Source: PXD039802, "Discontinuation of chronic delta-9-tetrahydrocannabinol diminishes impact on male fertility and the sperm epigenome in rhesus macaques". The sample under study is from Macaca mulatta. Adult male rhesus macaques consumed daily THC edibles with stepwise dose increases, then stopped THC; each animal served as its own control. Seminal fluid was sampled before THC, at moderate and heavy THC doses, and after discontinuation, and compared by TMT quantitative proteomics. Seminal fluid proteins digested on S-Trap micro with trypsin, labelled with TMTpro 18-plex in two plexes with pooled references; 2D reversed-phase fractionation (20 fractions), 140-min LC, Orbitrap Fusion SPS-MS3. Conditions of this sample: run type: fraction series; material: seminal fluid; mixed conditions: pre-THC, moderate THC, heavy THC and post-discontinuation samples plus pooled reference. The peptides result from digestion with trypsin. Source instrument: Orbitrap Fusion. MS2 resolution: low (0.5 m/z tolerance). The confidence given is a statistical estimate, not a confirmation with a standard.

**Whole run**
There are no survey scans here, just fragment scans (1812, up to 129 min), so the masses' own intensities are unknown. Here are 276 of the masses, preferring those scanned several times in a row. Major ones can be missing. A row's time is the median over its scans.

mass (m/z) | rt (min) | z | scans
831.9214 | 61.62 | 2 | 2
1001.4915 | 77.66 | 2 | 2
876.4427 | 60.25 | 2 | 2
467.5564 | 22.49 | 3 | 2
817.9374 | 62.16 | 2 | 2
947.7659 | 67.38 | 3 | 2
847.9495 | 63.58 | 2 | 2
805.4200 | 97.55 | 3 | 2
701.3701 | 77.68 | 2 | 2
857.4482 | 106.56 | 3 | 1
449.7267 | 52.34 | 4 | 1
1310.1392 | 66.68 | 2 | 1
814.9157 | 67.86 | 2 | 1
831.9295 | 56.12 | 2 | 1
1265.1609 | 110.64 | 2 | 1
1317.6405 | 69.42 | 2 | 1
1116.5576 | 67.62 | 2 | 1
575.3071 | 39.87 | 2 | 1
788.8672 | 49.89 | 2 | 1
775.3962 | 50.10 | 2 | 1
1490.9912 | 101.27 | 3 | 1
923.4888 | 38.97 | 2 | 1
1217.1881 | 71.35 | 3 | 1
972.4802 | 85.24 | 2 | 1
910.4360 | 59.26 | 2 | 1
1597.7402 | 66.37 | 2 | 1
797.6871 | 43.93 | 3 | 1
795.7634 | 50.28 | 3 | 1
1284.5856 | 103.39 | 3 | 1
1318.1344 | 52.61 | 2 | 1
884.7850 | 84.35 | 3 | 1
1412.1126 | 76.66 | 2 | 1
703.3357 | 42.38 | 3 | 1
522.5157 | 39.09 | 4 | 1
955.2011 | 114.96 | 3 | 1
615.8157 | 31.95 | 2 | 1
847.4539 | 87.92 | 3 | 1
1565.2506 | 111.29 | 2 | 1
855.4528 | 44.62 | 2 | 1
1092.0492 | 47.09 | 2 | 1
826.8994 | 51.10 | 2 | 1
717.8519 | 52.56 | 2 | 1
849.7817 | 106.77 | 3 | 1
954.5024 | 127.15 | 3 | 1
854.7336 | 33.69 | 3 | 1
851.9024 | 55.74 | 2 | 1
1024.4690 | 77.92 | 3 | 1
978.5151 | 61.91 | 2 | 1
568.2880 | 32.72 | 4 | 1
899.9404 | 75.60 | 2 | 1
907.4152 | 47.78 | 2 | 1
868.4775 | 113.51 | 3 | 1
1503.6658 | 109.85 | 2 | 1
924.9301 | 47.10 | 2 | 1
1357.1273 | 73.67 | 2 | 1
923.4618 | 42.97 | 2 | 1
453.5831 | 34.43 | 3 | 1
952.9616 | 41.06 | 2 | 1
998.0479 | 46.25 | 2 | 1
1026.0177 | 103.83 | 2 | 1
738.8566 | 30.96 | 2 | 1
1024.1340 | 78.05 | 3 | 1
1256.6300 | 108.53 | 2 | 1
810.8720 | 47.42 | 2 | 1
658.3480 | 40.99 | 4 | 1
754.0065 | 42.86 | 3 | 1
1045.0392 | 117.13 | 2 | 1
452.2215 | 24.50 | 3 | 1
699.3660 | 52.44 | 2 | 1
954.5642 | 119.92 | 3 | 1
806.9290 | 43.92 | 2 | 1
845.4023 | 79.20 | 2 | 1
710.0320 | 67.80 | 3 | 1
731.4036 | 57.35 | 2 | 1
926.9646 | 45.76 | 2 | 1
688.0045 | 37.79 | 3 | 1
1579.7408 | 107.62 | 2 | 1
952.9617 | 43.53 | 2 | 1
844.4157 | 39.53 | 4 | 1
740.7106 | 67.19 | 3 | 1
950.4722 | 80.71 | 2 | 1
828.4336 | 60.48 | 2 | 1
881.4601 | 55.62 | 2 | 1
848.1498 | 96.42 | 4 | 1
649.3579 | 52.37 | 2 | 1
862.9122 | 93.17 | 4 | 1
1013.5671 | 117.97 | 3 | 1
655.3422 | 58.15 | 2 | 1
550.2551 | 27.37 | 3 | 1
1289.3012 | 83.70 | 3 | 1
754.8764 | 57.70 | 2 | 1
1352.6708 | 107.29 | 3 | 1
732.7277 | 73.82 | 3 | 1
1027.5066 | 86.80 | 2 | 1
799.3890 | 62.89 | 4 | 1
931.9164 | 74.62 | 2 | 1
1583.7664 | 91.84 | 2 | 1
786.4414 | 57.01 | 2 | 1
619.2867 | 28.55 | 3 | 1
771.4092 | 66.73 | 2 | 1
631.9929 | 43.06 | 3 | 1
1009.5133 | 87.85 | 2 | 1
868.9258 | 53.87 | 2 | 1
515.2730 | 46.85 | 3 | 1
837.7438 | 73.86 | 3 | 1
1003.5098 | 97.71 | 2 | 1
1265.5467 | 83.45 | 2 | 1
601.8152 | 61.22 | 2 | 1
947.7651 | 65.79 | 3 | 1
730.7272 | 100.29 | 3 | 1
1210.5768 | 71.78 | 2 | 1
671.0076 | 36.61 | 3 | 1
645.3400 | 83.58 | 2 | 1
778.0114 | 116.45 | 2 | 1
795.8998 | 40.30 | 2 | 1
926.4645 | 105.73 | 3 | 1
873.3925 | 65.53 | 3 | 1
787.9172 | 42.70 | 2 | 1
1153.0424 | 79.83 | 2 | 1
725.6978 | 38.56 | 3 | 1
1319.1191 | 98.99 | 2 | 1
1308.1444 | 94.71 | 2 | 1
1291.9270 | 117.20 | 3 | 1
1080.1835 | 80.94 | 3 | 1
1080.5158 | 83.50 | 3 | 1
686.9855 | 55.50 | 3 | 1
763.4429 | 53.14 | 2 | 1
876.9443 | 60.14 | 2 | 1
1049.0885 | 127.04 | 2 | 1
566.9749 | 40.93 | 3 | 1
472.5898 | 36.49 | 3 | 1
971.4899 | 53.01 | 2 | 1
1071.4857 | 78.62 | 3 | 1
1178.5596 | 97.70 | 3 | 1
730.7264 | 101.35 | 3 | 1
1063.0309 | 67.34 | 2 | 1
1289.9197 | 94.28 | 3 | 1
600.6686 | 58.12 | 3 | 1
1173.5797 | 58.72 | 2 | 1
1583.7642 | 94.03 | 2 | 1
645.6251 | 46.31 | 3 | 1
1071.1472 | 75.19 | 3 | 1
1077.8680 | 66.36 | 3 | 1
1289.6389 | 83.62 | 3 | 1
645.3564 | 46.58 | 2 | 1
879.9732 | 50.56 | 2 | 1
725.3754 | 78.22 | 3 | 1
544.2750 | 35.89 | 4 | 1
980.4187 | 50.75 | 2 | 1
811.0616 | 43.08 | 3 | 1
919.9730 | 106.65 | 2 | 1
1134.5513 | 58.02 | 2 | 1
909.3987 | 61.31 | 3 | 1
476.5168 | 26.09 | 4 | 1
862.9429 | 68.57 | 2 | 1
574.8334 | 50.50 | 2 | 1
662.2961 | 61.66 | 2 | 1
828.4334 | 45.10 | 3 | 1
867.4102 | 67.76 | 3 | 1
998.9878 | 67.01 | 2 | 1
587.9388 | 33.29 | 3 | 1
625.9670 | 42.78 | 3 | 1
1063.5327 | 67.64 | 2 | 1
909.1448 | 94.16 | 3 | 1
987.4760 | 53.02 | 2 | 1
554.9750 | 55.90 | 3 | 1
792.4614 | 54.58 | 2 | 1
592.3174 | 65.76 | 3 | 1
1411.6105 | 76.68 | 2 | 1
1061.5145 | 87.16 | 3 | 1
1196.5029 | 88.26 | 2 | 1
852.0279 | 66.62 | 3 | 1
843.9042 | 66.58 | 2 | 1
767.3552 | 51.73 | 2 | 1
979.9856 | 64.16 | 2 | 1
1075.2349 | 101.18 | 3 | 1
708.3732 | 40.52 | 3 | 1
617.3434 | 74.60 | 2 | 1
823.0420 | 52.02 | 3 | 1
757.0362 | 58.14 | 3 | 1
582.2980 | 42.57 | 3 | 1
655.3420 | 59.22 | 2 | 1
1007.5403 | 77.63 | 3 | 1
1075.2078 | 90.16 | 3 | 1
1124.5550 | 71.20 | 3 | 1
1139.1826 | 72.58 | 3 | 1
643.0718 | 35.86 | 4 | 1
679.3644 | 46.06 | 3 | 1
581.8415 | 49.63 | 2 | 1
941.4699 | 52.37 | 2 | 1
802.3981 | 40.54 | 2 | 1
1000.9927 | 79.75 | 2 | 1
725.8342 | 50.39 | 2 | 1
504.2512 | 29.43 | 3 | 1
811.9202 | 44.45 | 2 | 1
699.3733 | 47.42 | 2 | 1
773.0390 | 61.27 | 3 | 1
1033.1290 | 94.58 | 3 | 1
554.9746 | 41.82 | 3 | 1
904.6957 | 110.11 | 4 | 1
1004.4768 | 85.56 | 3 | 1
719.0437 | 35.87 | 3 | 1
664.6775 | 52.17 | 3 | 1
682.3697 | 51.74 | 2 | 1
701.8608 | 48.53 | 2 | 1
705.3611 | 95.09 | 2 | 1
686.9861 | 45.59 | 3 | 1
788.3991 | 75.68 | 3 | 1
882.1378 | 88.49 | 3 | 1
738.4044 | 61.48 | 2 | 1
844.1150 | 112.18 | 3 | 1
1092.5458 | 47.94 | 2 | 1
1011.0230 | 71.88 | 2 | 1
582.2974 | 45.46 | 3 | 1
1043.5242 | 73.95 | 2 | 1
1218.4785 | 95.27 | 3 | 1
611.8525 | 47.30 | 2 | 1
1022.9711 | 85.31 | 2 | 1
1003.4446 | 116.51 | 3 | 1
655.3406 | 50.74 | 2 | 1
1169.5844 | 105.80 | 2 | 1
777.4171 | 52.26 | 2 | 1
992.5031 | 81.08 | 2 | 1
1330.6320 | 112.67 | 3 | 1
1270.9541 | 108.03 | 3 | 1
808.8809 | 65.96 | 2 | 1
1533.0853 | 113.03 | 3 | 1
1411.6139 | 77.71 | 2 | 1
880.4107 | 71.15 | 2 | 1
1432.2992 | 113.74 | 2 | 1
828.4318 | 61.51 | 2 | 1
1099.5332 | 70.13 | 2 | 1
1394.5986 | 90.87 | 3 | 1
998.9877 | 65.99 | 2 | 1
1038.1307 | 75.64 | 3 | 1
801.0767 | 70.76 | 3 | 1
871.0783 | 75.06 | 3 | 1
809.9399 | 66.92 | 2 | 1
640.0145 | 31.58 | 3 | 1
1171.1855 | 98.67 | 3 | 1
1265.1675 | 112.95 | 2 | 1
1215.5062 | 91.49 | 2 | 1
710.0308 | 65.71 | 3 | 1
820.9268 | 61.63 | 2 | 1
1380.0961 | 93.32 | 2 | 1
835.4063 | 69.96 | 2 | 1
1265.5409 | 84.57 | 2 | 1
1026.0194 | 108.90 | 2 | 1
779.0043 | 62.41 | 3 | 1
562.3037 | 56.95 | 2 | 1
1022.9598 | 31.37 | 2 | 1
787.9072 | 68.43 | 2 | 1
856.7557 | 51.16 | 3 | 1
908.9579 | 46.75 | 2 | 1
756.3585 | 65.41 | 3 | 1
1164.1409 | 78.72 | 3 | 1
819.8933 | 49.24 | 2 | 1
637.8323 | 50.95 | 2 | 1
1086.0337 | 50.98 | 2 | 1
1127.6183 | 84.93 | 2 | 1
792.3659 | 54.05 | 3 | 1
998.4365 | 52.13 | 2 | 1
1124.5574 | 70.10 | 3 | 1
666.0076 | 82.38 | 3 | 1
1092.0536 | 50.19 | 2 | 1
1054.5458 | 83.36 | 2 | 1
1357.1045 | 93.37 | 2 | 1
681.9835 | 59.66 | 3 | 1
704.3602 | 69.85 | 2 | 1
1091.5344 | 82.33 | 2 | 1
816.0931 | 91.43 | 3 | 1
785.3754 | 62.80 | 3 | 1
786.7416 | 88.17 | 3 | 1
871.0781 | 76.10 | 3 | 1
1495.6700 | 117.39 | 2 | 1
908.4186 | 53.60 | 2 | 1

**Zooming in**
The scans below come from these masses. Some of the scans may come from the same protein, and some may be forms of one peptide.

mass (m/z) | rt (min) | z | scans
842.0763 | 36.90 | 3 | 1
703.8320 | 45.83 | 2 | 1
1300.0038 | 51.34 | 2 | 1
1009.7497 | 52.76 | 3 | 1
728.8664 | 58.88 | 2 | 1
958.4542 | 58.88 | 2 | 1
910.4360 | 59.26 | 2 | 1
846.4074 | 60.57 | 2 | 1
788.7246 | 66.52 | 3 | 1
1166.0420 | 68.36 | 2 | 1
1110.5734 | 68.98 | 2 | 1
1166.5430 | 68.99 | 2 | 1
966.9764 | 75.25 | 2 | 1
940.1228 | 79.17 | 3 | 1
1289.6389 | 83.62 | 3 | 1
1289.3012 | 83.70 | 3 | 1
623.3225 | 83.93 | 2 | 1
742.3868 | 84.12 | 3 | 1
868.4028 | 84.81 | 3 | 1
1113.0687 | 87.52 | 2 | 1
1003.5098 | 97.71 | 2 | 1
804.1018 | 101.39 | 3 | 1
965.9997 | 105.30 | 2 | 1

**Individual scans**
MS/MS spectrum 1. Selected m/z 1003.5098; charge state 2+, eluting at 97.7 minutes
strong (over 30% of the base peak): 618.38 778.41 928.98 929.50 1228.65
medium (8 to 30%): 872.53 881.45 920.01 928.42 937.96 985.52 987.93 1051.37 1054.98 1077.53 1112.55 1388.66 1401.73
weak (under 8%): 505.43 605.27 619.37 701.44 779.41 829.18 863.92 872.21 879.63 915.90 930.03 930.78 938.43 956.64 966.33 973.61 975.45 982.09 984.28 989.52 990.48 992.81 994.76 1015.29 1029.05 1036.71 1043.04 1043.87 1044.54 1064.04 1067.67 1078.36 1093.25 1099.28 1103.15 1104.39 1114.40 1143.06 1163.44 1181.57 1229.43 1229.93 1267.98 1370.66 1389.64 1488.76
Putative IDs: {"[+304.2071]-EAIC[+57.0215]PDSPNLSDGTIL": "high, 90%"}
Protein: SLIT and NTRK like family member 2 (SLITRK2, G7NRX2)
Matched peaks: b2 (505.43); y6 (605.27); b3 (618.38); b3+i (619.37); b4 (778.41); b4+i (779.41); y9 (929.50); b6 (990.48); b7 (1077.53); b7+i (1078.36); y12 (1228.65); y13-H2O (1370.66); y13 (1388.66); y13+i (1389.64); b10 (1401.73); b11 (1488.76)

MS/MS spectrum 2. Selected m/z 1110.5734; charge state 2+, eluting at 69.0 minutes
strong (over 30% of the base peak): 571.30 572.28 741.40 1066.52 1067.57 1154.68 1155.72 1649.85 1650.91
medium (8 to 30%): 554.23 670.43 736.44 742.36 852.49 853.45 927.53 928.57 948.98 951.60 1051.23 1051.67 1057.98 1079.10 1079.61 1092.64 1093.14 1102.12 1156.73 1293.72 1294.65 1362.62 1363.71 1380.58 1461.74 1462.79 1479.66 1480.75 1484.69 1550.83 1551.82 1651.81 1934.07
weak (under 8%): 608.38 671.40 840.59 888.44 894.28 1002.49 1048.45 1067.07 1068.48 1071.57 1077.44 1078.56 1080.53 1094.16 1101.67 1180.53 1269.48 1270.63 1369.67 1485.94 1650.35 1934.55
Putative IDs: {"[+304.2071]-SSEQSQDGGLSVAVPGEIR": "very high, 99%"}
Protein: Glutathione hydrolase (LOC700936, A0A5F7ZVA7)
Matched peaks: y5-NH3 (554.23); y5 (571.30); y5+i (572.28); b3 (608.38); y6 (670.43); y6+i (671.40); b4 (736.44); y7 (741.40); y7+i (742.36); y8 (840.59); y9 (927.53); y9+i (928.57); b6 (951.60); b7-H2O (1048.45); b7 (1066.52); y11-H2O (1079.61); parent-H2O^2 (1101.67); y12 (1154.68); y12+i (1155.72); b9 (1180.53); b10 (1293.72); b10+i (1294.65); b11-H2O (1362.62); b11-H2O+i (1363.71); b11 (1380.58); b12-H2O (1461.74); b12-H2O+i (1462.79); b12 (1479.66); b12+i (1480.75); y15 (1484.69); b13 (1550.83); b13+i (1551.82); b14 (1649.85)

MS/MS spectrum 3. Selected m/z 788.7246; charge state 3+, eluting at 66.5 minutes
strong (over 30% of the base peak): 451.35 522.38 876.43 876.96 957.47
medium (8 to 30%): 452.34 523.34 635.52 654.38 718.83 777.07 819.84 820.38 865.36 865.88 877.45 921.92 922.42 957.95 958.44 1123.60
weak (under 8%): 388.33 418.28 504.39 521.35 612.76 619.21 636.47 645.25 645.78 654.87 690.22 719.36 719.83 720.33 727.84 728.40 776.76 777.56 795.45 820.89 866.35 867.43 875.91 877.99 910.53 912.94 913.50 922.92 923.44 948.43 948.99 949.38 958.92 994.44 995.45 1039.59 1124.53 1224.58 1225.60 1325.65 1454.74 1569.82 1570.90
Putative IDs: {"[+304.2071]-IEC[+57.0215]ESAETTEDC[+57.0215]IAK[+304.2071]": "very high, 99%"}
Protein: Serotransferrin (TF, F7DHR8)
Matched peaks: b1 (418.28); y1 (451.35); y1+i (452.34); y2-H2O (504.39); y2 (522.38); y2+i (523.34); y3 (635.52); y3+i (636.47); b9-H2O^2 (654.38); b10-H2O^2 (718.83); b10^2 (727.84); y4-H2O (777.56); y4 (795.45); y12-H2O^2 (820.38); b12^2 (865.36); y5 (910.53); b13-H2O^2 (912.94); b13^2 (921.92); b14-H2O^2 (948.43); b14^2 (957.47); b6 (994.44); b6+i (995.45); y6 (1039.59); b7 (1123.60); b7+i (1124.53); b8 (1224.58); b8+i (1225.60); b9 (1325.65); b10 (1454.74); b11 (1569.82); b11+i (1570.90)

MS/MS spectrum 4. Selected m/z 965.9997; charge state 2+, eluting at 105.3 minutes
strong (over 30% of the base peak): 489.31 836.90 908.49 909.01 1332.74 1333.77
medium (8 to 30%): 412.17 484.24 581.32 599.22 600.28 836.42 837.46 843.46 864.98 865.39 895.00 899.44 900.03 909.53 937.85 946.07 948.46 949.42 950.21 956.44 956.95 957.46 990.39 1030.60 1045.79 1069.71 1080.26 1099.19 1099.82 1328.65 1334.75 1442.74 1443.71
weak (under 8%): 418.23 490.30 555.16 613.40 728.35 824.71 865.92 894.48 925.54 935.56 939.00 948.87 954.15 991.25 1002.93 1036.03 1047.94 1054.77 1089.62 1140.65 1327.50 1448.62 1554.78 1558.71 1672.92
Putative IDs: {"[+304.2071]-LAPPLEEDYPELGSP": "moderate, 80%"}
Protein: Serpin family F member 2 (SERPINF2, F7BTD3), if the peptide is right
Matched peaks: b1 (418.23); y5-H2O (484.24); b2 (489.31); b2+i (490.30); y6-H2O (581.32); y6 (599.22); y6+i (600.28); b6 (925.54); parent-H2O^2 (956.95); b7 (1054.77); y12-H2O (1327.50); b9 (1332.74); y13 (1442.74); b11 (1558.71)

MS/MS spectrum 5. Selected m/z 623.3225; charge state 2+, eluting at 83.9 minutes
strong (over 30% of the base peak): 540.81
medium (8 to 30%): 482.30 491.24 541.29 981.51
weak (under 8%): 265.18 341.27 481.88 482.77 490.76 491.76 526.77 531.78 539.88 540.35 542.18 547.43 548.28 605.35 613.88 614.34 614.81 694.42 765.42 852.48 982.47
Putative IDs: unassigned

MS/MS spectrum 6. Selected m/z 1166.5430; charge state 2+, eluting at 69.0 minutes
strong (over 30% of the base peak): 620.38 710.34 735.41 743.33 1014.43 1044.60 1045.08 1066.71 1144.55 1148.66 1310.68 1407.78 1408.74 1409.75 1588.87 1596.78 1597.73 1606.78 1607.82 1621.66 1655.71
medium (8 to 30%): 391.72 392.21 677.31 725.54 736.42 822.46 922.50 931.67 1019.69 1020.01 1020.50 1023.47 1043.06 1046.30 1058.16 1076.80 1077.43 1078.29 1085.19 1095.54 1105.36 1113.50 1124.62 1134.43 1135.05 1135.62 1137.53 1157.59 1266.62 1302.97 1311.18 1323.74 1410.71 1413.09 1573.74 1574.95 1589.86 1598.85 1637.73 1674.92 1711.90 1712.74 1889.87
Putative IDs: {"[+304.2071]-TVDDGC[+57.0215]LENTPDTAEFSR at M+1": "high, 90%"}
Protein: Neuroendocrine protein 7B2 (SCG5, I0FU81)
Matched peaks: y3-NH3 (392.21); b3 (620.38); y6 (710.34); b4 (735.41); b4+i (736.42); y8 (922.50); y9 (1023.47); y10 (1137.53); y11 (1266.62); y14 (1596.78); y14+i (1597.73); b12 (1621.66); y15 (1711.90)

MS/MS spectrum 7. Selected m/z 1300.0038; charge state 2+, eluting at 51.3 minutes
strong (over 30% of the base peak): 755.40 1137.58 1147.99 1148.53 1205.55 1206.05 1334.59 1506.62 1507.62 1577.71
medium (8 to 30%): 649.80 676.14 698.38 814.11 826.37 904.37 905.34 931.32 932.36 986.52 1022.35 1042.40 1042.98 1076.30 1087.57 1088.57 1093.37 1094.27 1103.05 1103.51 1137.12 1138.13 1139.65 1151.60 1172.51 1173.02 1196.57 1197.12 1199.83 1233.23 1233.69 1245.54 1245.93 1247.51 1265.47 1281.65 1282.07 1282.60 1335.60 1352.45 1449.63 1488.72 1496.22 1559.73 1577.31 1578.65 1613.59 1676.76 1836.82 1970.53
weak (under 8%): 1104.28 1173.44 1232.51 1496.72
Putative IDs: {"[+42.0106]-M[+15.9949]DPNC[+57.0215]SC[+57.0215]VAGDSC[+57.0215]TC[+57.0215]AGSC[+57.0215]K[+304.2071]": "very high, 99%"}
Protein: Metallothionein 2A (MT2A, A0A5F7ZGU8)
Matched peaks: b5 (676.14); y3 (698.38); y4 (755.40); y5 (826.37); y6 (986.52); b8 (1022.35); y16^2 (1042.40); b9-NH3 (1076.30); y7 (1087.57); y7+i (1088.57); b9 (1093.37); b9+i (1094.27); y18^2 (1147.99); y19^2 (1205.55); y8 (1247.51); b11 (1265.47); y9 (1334.59); y9+i (1335.60); b12 (1352.45); y10 (1449.63); y11 (1506.62); y11+i (1507.62); y12 (1577.71); y12+i (1578.65); b14 (1613.59); y13 (1676.76); y14 (1836.82)

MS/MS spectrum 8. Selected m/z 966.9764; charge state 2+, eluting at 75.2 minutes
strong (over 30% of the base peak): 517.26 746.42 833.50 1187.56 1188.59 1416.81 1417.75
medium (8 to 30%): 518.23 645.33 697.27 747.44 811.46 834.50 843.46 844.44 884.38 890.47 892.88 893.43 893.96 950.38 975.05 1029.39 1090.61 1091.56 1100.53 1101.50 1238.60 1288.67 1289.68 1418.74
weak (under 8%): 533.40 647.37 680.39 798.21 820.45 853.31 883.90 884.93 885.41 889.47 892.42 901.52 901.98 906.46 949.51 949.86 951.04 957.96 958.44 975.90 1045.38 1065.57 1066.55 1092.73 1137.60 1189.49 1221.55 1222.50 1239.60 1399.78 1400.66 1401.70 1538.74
Putative IDs: {"[+304.2071]-EVNVSPC[+57.0215]PTQPC[+57.0215]QL": "very high, 99%"}
Protein: NPC intracellular cholesterol transporter 2 (NPC2, I0FNJ1)
Matched peaks: y4 (517.26); y4+i (518.23); b2 (533.40); y5 (645.33); b3 (647.37); y6 (746.42); y6+i (747.44); b5 (833.50); b5+i (834.50); y7 (843.46); y7+i (844.44); b7 (1090.61); b7+i (1091.56); y9 (1100.53); y10 (1187.56); y10+i (1188.59); b9 (1288.67); b9+i (1289.68); b10-NH3 (1399.78); b10 (1416.81); b10+i (1417.75)

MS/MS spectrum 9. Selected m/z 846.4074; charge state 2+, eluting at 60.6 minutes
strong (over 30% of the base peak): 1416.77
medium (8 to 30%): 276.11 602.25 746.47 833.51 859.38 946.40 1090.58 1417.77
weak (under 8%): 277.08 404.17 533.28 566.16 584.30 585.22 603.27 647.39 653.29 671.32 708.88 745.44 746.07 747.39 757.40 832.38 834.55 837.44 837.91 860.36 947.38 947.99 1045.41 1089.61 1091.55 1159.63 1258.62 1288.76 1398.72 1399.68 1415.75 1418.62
Against scan 8, the neutral mass is about 241.14 Da lighter. Recurring here: that scan's b3, b5, b7, b9 and b10. Moved by the same mass: that scan's y4 to 276.11 (y2 here), y5 to 404.17 (y3 here), y7 to 602.25 (y5 here), y9 to 859.38 (y7 here), y10 to 946.40 (y8 here).
Putative IDs: {"[+304.2071]-EVNVSPC[+57.0215]PTQPC[+57.0215]": "very high, 99%"}
Protein: NPC intracellular cholesterol transporter 2 (NPC2, I0FNJ1)
Matched peaks: y2 (276.11); y3 (404.17); y5-H2O (584.30); y5 (602.25); y5+i (603.27); b3 (647.39); y6-NH3 (745.44); b4 (746.47); b4+i (747.39); b5 (833.51); b5+i (834.55); parent-H2O^2 (837.44); y7 (859.38); y7+i (860.36); y8 (946.40); y8+i (947.38); b7 (1090.58); b7+i (1091.55); b9 (1288.76); b10-H2O (1398.72); b10 (1416.77); b10+i (1417.77)

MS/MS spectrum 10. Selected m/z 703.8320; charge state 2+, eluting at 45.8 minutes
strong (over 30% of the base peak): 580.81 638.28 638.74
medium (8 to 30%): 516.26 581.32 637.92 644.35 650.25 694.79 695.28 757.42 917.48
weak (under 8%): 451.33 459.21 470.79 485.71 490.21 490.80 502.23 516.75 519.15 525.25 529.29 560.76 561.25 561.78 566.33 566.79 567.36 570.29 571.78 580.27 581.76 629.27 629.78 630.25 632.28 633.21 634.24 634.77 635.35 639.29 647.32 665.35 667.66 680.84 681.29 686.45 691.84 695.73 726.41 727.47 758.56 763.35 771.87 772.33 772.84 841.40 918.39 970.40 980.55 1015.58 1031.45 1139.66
Putative IDs: {"[+304.2071]-SHDLC[+57.0215]NEDL": "very high, 99%"}
Protein: UPAR/Ly6 domain-containing protein (EGK_07063, G7NCX2)
Matched peaks: y4 (490.21); b6^2 (516.26); b2 (529.29); b7^2 (580.81); y5-H2O (632.28); b8^2 (638.28); b3 (644.35); y5 (650.25); parent-H2O^2 (694.79); b4 (757.42); b4+i (758.56); y6 (763.35); b5 (917.48); b5+i (918.39); b6 (1031.45)

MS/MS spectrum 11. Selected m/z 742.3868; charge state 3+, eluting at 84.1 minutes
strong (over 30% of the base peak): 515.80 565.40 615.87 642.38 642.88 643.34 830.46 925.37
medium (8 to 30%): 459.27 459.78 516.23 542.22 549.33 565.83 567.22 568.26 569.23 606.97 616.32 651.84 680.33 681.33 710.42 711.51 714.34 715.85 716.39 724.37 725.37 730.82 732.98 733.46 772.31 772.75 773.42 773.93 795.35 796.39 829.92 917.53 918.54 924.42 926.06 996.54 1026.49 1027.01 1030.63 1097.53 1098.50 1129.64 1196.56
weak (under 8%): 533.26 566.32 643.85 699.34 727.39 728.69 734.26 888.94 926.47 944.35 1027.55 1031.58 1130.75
Putative IDs: {"[+304.2071]-DIQAAGGIVTAEDLN[+0.9840]NYR": "moderate, 70%", "[+304.2071]-DIQAAGGIVTAEDLNN[+0.9840]YR": "very low, 25%"}
Protein: Glutathione hydrolase (LOC700936, A0A5F7ZVA7)
Matched peaks for the first candidate: b8^2 (515.80); b2 (533.26); b9^2 (565.40); y4 (567.22); b10-H2O^2 (606.97); b10^2 (615.87); b11-H2O^2 (642.38); y5 (680.33); b4-H2O (714.34); b12^2 (715.85); y6 (795.35); b14^2 (829.92); b7 (917.53); y7 (924.42); b16^2 (944.35); b8 (1030.63); b8+i (1031.58); b9 (1129.64); b9+i (1130.75)

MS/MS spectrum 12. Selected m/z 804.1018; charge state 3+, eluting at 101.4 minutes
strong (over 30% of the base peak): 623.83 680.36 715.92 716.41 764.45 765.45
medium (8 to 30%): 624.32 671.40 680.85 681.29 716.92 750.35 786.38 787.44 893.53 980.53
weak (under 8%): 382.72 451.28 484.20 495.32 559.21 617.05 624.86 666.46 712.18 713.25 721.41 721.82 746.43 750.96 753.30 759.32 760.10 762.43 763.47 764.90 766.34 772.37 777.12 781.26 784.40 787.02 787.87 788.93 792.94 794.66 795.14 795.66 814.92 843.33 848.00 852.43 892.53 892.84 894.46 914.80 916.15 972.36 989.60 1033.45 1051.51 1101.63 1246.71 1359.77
Putative IDs: {"[+304.2071]-AIEEELQEIASEPTDK[+304.2071]": "high, 90%"}
Protein: Matrilin-2 (MATN2, A0A5F8A1W9)
Matched peaks: y4^2 (382.72); y1 (451.28); b8^2 (623.83); b9-H2O^2 (671.40); b9^2 (680.36); b10^2 (715.92); y4-H2O (746.43); b11-H2O^2 (750.35); y4 (764.45); y5 (893.53); y5+i (894.46); y6 (980.53); b6 (989.60); y7 (1051.51); b8 (1246.71); b9 (1359.77)

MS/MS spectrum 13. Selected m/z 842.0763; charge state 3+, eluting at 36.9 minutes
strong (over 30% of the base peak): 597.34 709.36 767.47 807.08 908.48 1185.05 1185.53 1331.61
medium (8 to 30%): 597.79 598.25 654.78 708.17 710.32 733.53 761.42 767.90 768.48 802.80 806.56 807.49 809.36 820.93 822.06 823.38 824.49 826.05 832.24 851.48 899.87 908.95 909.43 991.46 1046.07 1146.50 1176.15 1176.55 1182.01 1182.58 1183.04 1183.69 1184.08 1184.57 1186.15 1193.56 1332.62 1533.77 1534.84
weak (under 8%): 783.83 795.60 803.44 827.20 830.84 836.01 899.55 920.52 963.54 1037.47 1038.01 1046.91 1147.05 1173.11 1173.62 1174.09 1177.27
Putative IDs: {"[+304.2071]-EC[+57.0215]DNPAPQN[+0.9840]GGASC[+57.0215]PGRK[+304.2071]": "very high, 98%"}
Protein: Complement C8 alpha chain (C8A, F6U5Q9)
Matched peaks: y9^2 (597.34); y10^2 (654.78); b3 (709.36); b3+i (710.32); y4 (761.42); y12^2 (767.47); y13^2 or b13^2 (802.80); b4 (823.38); b4+i (824.49); y14^2 (851.48); y15-H2O^2 (899.55); y15^2 (908.48); b5 (920.52); a6 (963.54); b6 (991.46); y17^2 (1046.07); y9 (1193.56); b9 (1331.61); b9+i (1332.62); y12 (1533.77); y12+i (1534.84)

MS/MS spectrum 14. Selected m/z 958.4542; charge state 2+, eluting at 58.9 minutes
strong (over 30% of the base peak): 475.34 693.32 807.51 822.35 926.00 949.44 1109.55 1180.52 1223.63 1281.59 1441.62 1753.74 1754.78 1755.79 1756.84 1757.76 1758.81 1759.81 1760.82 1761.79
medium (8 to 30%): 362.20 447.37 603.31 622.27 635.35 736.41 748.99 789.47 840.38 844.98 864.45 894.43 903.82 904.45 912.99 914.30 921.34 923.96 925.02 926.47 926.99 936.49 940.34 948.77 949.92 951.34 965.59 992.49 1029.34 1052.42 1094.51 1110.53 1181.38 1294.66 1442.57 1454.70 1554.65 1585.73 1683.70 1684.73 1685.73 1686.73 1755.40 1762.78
Putative IDs: {"[+304.2071]-GIC[+57.0215]TAGTEEAC[+57.0215]MVGR": "very high, 99%"}
Protein: UPAR/Ly6 domain-containing protein (EGK_07063, G7NCX2)
Matched peaks: b1 (362.20); a2 (447.37); b2 (475.34); y5 (622.27); b3 (635.35); y6 (693.32); b4 (736.41); b5-H2O (789.47); b5 (807.51); y7 (822.35); b6 (864.45); parent-H2O^2 (949.44); y8 (951.34); b7 (965.59); y9 (1052.42); b8 (1094.51); y10 (1109.55); y10+i (1110.53); y11 (1180.52); y11+i (1181.38); b9 (1223.63); y12 (1281.59); b10 (1294.66); y13 (1441.62); y13+i (1442.57); b11 (1454.70); y14 (1554.65); b12 (1585.73); b13 (1684.73); b13+i (1685.73)

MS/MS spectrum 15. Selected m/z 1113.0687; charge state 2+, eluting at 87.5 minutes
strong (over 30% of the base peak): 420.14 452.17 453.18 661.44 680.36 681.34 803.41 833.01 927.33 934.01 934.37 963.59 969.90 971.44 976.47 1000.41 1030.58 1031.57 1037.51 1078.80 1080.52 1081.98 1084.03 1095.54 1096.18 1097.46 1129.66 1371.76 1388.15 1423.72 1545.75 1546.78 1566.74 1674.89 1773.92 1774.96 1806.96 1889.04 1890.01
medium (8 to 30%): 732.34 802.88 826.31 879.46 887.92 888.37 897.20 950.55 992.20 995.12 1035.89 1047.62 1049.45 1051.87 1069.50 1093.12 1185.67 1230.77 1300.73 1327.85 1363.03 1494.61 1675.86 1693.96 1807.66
Putative IDs: {"[+304.2071]-DIQAAGGIVTAEDLN[+0.9840]NYR": "very high, 98%"}
Protein: Glutathione hydrolase (LOC700936, A0A5F7ZVA7)
Matched peaks: b1 (420.14); y3 (452.17); b3 (661.44); y5 (680.36); b4 (732.34); b5 (803.41); b8 (1030.58); b8+i (1031.57); b9 (1129.66); b10 (1230.77); b13 (1545.75); b15 (1773.92); b15+i (1774.96)

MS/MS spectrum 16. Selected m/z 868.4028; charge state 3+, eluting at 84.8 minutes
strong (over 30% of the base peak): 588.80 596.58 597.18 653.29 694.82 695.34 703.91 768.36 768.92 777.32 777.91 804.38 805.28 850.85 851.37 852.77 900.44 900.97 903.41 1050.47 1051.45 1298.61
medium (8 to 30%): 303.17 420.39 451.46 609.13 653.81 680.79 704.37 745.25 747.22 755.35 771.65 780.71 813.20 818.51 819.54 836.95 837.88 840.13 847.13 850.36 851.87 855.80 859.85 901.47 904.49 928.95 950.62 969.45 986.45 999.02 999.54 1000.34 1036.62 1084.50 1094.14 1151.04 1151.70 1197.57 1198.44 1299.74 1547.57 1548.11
Putative IDs: {"[+304.2071]-N[+0.9840]GYHGDLNETFFVGDVDDGAR": "moderate, 80%", "[+304.2071]-NGYHGDLN[+0.9840]ETFFVGDVDDGAR": "very low, 10%"}
Protein: Methionine aminopeptidase (METAP1, A0A1D5QM19)
Matched peaks for the first candidate: y3 (303.17); b1 (420.39); b8^2 (588.80); b9^2 (653.29); b10-H2O^2 (694.82); b10^2 (703.91); y7 (747.22); b11-H2O^2 (768.36); y14^2 (771.65); b11^2 or b4 (777.32); y8 (804.38); y8+i (805.28); b12^2 (851.37); b13^2 (900.44); y9 (903.41); y9+i (904.49); b14^2 (928.95); b15^2 (986.45); y10 (1050.47); b18^2 (1151.04); y11 (1197.57); y11+i (1198.44); y12 (1298.61); y12+i (1299.74)

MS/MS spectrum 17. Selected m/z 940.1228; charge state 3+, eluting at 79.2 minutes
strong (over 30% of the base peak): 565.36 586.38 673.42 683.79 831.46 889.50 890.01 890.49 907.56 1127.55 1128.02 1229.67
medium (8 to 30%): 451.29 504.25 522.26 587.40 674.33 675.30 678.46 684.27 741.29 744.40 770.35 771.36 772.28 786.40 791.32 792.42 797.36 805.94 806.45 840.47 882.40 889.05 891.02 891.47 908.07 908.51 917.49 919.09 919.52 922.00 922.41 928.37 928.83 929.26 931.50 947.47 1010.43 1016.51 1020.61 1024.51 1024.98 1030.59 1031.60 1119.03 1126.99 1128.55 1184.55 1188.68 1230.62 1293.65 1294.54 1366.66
Putative IDs: {"[+304.2071]-TMDDNEENLDESTIDNLNK[+304.2071]": "very high, 99%"}
Protein: Glutaminyl-peptide cyclotransferase (QPCT, G7N9U7)
Matched peaks: y1 (451.29); y2 (565.36); y3 (678.46); b9^2 (683.79); b10^2 (741.29); y4 (792.42); b11^2 (805.94); y12-H2O^2 (831.46); y12^2 or b12-H2O^2 (840.47); y5-H2O (889.50); y5 (907.56); b14-H2O^2 (947.47); b6 (1010.43); y6 (1020.61); b17^2 (1127.55); b18^2 (1184.55); b9 (1366.66)

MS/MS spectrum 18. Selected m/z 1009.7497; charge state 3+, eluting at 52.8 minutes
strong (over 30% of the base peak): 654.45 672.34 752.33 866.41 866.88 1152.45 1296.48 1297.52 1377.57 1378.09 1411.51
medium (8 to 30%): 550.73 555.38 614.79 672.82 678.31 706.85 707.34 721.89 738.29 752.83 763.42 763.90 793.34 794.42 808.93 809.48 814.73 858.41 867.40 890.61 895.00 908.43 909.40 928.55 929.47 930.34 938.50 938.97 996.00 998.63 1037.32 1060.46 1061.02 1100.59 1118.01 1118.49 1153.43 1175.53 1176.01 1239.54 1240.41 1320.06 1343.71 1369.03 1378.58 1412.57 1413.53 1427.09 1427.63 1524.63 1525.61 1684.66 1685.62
Putative IDs: {"[+304.2071]-HLVC[+57.0215]NGDQDC[+57.0215]LDGSDEDDC[+57.0215]EDVR": "very high, 99%"}
Protein: Complement C8 alpha chain (C8A, F6U5Q9)
Matched peaks: b7^2 (550.73); b2 (555.38); b8^2 (614.79); b3 (654.45); b9^2 (672.34); y5 (678.31); b10^2 (752.33); y6 (793.34); y6+i (794.42); b11^2 (808.93); b12^2 (866.41); b13^2 (895.00); y7 (908.43); y7+i (909.40); b5 (928.55); b14-H2O^2 (929.47); b14^2 (938.50); b15^2 (996.00); y8 (1037.32); b16^2 (1060.46); b7 (1100.59); b17^2 (1118.01); y9 (1152.45); y9+i (1153.43); b18^2 (1175.53); y10 (1239.54); y10+i (1240.41); y11 (1296.48); y11+i (1297.52); b20^2 (1320.06); b9 (1343.71); b21^2 (1377.57); y12 (1411.51); y12+i (1412.57); b22^2 (1427.09); y13 (1524.63); y13+i (1525.61); y14 (1684.66); y14+i (1685.62)

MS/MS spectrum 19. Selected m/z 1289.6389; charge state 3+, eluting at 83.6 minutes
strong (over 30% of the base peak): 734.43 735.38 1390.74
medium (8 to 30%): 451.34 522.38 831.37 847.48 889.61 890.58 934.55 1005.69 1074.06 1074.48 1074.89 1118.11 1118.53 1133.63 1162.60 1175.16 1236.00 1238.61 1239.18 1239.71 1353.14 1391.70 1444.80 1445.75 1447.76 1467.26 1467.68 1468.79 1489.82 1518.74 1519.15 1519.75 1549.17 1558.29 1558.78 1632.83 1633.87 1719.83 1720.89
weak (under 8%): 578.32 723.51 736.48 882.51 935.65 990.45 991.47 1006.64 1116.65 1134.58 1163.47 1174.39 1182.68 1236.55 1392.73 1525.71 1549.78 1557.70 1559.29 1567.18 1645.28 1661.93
Putative IDs: {"[+304.2071]-DASPDVTTADIGANSPDATTGC[+57.0215]PDVQASLPDAK[+304.2071] at M+1": "low, 45%", "[+304.2071]-DASPDVTTADIGANSPDATTGC[+57.0215]PDVQ[+0.9840]ASLPDAK[+304.2071]": "very low, 20%", "[+304.2071]-DASPDVTTADIGAN[+0.9840]SPDATTGC[+57.0215]PDVQASLPDAK[+304.2071]": "very low, 15%"}
Protein: Peptidoglycan recognition protein 2 (PGLYRP2, F6YYJ9), if the peptide is right
Matched peaks for the first candidate: y1 (451.34); y2 (522.38); b3 (578.32); y4 (734.43); y4+i (735.38); y13^2 (831.37); y5 (847.48); b6 (889.61); y6 (934.55); y6+i (935.65); b7 (990.45); b7+i (991.47); y7 (1005.69); y7+i (1006.64); y18^2 (1074.06); y8-NH3 (1116.65); y8 (1133.63); b9 (1162.60); b9+i (1163.47); y22^2 (1238.61); y24^2 (1353.14); b11 (1390.74); b11+i (1391.70); y11 (1444.80); y11+i (1445.75); b12 (1447.76); b13 (1518.74); b29-H2O^2 (1557.70); b14 (1632.83); b14+i (1633.87); y30^2 (1645.28); y13 (1661.93); b15 (1719.83); b15+i (1720.89)

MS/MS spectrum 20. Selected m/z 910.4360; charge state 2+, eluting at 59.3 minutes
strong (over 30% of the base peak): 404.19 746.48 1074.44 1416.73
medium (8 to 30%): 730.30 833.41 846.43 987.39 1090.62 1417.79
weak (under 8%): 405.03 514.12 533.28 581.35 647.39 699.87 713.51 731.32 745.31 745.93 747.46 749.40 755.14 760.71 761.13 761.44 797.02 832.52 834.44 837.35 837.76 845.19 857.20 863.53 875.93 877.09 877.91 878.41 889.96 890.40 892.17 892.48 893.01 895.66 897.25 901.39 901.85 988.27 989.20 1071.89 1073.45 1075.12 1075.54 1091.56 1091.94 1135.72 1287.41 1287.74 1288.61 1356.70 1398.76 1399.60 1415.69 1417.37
Compared with scan 8, the neutral mass is about 113.08 Da lighter. The peaks in common include that scan's b2, b3, b5, b7, b9 and b10. Shifted by that mass: that scan's y4 to 404.19 (y3 here), y7 to 730.30 (y6 here), y9 to 987.39 (y8 here), y10 to 1074.44 (y9 here).
Putative IDs: {"[+304.2071]-EVNVSPC[+57.0215]PTQPC[+57.0215]Q": "very high, 99%"}
Protein: NPC intracellular cholesterol transporter 2 (NPC2, I0FNJ1)
Matched peaks: y3 (404.19); y3+i (405.03); y4-H2O (514.12); b2 (533.28); b3 (647.39); y6 (730.30); y6+i (731.32); b4 (746.48); b4+i (747.46); b5 (833.41); b5+i (834.44); y7 (890.40); y8 (987.39); y8+i (988.27); b7-NH3 (1073.45); y9 (1074.44); b7 (1090.62); b7+i (1091.56); b9 (1288.61); b10-H2O (1398.76); b10-NH3 (1399.60); b10 (1416.73)

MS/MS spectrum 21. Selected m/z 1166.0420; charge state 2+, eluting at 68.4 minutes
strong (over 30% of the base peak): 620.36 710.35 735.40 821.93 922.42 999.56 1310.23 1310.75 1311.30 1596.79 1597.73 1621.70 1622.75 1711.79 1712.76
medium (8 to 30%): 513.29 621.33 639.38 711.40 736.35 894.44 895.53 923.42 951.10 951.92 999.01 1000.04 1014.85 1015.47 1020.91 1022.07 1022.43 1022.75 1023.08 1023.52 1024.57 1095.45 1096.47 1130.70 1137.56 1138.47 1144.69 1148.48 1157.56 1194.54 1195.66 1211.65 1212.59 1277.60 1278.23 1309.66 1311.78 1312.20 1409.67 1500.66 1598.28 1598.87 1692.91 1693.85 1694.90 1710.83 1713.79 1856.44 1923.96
Putative IDs: {"[+304.2071]-TVDDGC[+57.0215]LENTPDTAEFSR": "high, 90%"}
Protein: Neuroendocrine protein 7B2 (SCG5, I0FU81)
Matched peaks: b3 (620.36); b3+i (621.33); y6 (710.35); y6+i (711.40); b4 (735.40); b4+i (736.35); y8 (922.42); y8+i (923.42); y9 (1023.52); y9+i (1024.57); y10 (1137.56); y10+i (1138.47); b8 (1194.54); b8+i (1195.66); b10 (1409.67); y14 (1596.79); y14+i (1597.73); b12 (1621.70); b12+i (1622.75); y15 (1711.79); y15+i (1712.76)

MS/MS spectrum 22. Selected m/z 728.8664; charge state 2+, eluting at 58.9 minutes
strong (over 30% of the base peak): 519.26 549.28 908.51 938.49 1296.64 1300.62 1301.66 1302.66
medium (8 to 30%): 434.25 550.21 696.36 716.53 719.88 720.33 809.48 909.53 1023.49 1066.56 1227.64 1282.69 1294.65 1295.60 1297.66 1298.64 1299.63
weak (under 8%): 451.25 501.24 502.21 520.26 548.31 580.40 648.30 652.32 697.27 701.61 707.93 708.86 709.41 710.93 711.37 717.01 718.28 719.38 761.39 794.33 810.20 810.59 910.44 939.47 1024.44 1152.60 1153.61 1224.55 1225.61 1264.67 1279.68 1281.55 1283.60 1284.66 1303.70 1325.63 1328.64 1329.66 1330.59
Putative IDs: {"[+304.2071]-EDFLEQSER": "very high, 99%"}
Protein: Serpin family F member 2 (SERPINF2, F7BTD3)
Matched peaks: b1 (434.25); y4-H2O (501.24); y4 (519.26); y4+i (520.26); b2 (549.28); b2+i (550.21); y5 (648.30); b3 (696.36); b3+i (697.27); parent-H2O^2 (719.88); y6 (761.39); b4 (809.48); y7 (908.51); y7+i (909.53); b5 (938.49); b5+i (939.47); y8 (1023.49); y8+i (1024.44); b6 (1066.56); b7 (1153.61); b8-H2O (1264.67); b8 (1282.69); b8+i (1283.60)

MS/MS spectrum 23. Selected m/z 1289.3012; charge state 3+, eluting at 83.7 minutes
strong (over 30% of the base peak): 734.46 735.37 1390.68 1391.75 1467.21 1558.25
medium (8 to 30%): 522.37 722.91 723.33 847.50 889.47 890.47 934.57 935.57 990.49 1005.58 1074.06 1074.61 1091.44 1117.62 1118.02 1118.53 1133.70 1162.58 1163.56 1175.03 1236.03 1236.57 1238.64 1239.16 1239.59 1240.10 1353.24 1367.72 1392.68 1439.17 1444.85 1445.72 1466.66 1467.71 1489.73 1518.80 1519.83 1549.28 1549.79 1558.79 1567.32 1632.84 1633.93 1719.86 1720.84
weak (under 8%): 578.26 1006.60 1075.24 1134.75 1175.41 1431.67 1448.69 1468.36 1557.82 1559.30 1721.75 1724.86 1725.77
Putative IDs: {"[+304.2071]-DASPDVTTADIGANSPDATTGC[+57.0215]PDVQASLPDAK[+304.2071]": "very high, 99%"}
Protein: Peptidoglycan recognition protein 2 (PGLYRP2, F6YYJ9)
Matched peaks: y2 (522.37); b3 (578.26); y11^2 (722.91); y4 (734.46); y4+i (735.37); y5 (847.50); b6 (889.47); b6+i (890.47); y6 (934.57); y6+i (935.57); b7 (990.49); y7 (1005.58); y7+i (1006.60); y18^2 (1074.06); b8 (1091.44); y19^2 (1117.62); y8 (1133.70); y8+i (1134.75); b9 (1162.58); b9+i (1163.56); y20^2 (1175.03); y22^2 (1238.64); b11 (1390.68); b11+i (1391.75); y26^2 (1439.17); y11 (1444.85); y11+i (1445.72); b27^2 (1466.66); b13 (1518.80); b13+i (1519.83); b29-H2O^2 (1557.82); b14 (1632.84); b14+i (1633.93); b15 (1719.86); b15+i (1720.84)

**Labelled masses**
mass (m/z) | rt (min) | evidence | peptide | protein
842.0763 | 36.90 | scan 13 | [+304.2071]-EC[+57.0215]DNPAPQN[+0.9840]GGASC[+57.0215]PGRK[+304.2071] | C8A
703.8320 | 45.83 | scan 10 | [+304.2071]-SHDLC[+57.0215]NEDL | UPAR/Ly6 domain-containing protein (G7NCX2)
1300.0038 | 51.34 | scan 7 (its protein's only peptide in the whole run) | [+42.0106]-M[+15.9949]DPNC[+57.0215]SC[+57.0215]VAGDSC[+57.0215]TC[+57.0215]AGSC[+57.0215]K[+304.2071] | MT2A (rests on one peptide)
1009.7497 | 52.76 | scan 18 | [+304.2071]-HLVC[+57.0215]NGDQDC[+57.0215]LDGSDEDDC[+57.0215]EDVR | C8A
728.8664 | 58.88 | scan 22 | [+304.2071]-EDFLEQSER | SERPINF2
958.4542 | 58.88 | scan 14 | [+304.2071]-GIC[+57.0215]TAGTEEAC[+57.0215]MVGR | UPAR/Ly6 domain-containing protein (G7NCX2)
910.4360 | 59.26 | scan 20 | [+304.2071]-EVNVSPC[+57.0215]PTQPC[+57.0215]Q | NPC2
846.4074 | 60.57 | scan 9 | [+304.2071]-EVNVSPC[+57.0215]PTQPC[+57.0215] | NPC2
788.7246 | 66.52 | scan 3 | [+304.2071]-IEC[+57.0215]ESAETTEDC[+57.0215]IAK[+304.2071] | Serotransferrin (F7DHR8)
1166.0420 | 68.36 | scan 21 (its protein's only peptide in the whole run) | [+304.2071]-TVDDGC[+57.0215]LENTPDTAEFSR | SCG5 (rests on one peptide)
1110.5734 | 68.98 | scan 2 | [+304.2071]-SSEQSQDGGLSVAVPGEIR | Glutathione hydrolase (A0A5F7ZVA7)
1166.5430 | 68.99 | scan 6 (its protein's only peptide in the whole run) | [+304.2071]-TVDDGC[+57.0215]LENTPDTAEFSR at M+1 | SCG5 (rests on one peptide)
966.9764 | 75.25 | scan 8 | [+304.2071]-EVNVSPC[+57.0215]PTQPC[+57.0215]QL | NPC2
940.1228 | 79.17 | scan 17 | [+304.2071]-TMDDNEENLDESTIDNLNK[+304.2071] | QPCT
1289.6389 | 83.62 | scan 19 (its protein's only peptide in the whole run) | [+304.2071]-DASPDVTTADIGANSPDATTGC[+57.0215]PDVQASLPDAK[+304.2071] at M+1 (only a guess) | PGLYRP2, if the peptide is right (rests on one peptide)
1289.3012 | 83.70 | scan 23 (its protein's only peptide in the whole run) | [+304.2071]-DASPDVTTADIGANSPDATTGC[+57.0215]PDVQASLPDAK[+304.2071] | PGLYRP2 (rests on one peptide)
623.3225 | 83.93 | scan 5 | unassigned | -
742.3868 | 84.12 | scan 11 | [+304.2071]-DIQAAGGIVTAEDLN[+0.9840]NYR (site uncertain) | Glutathione hydrolase (A0A5F7ZVA7)
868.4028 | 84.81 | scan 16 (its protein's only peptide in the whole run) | [+304.2071]-N[+0.9840]GYHGDLNETFFVGDVDDGAR (site uncertain) | METAP1 (rests on one peptide)
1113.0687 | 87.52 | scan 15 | [+304.2071]-DIQAAGGIVTAEDLN[+0.9840]NYR | Glutathione hydrolase (A0A5F7ZVA7)
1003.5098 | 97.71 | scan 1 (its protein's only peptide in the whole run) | [+304.2071]-EAIC[+57.0215]PDSPNLSDGTIL | SLITRK2 (rests on one peptide)
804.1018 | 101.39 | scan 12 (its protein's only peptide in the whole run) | [+304.2071]-AIEEELQEIASEPTDK[+304.2071] | MATN2 (rests on one peptide)
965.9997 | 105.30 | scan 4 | [+304.2071]-LAPPLEEDYPELGSP (uncertain) | SERPINF2, if the peptide is right

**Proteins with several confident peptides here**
- Scans 2, 11 and 15: 2 peptides of Glutathione hydrolase (LOC700936, A0A5F7ZVA7). These scans cover residues 116-134 and 235-252 of its 564 residues.
- Scans 8, 9 and 20: 3 peptides of NPC intracellular cholesterol transporter 2 (NPC2, I0FNJ1). These scans cover residues 36-49 of its 151 residues.
- Scans 10 and 14: 2 peptides of UPAR/Ly6 domain-containing protein (EGK_07063, G7NCX2). These scans cover residues 68-82 and 121-129 of its 129 residues.
- Scans 13 and 18: 2 peptides of Complement C8 alpha chain (C8A, F6U5Q9). These scans cover residues 112-134 and 561-578 of its 584 residues.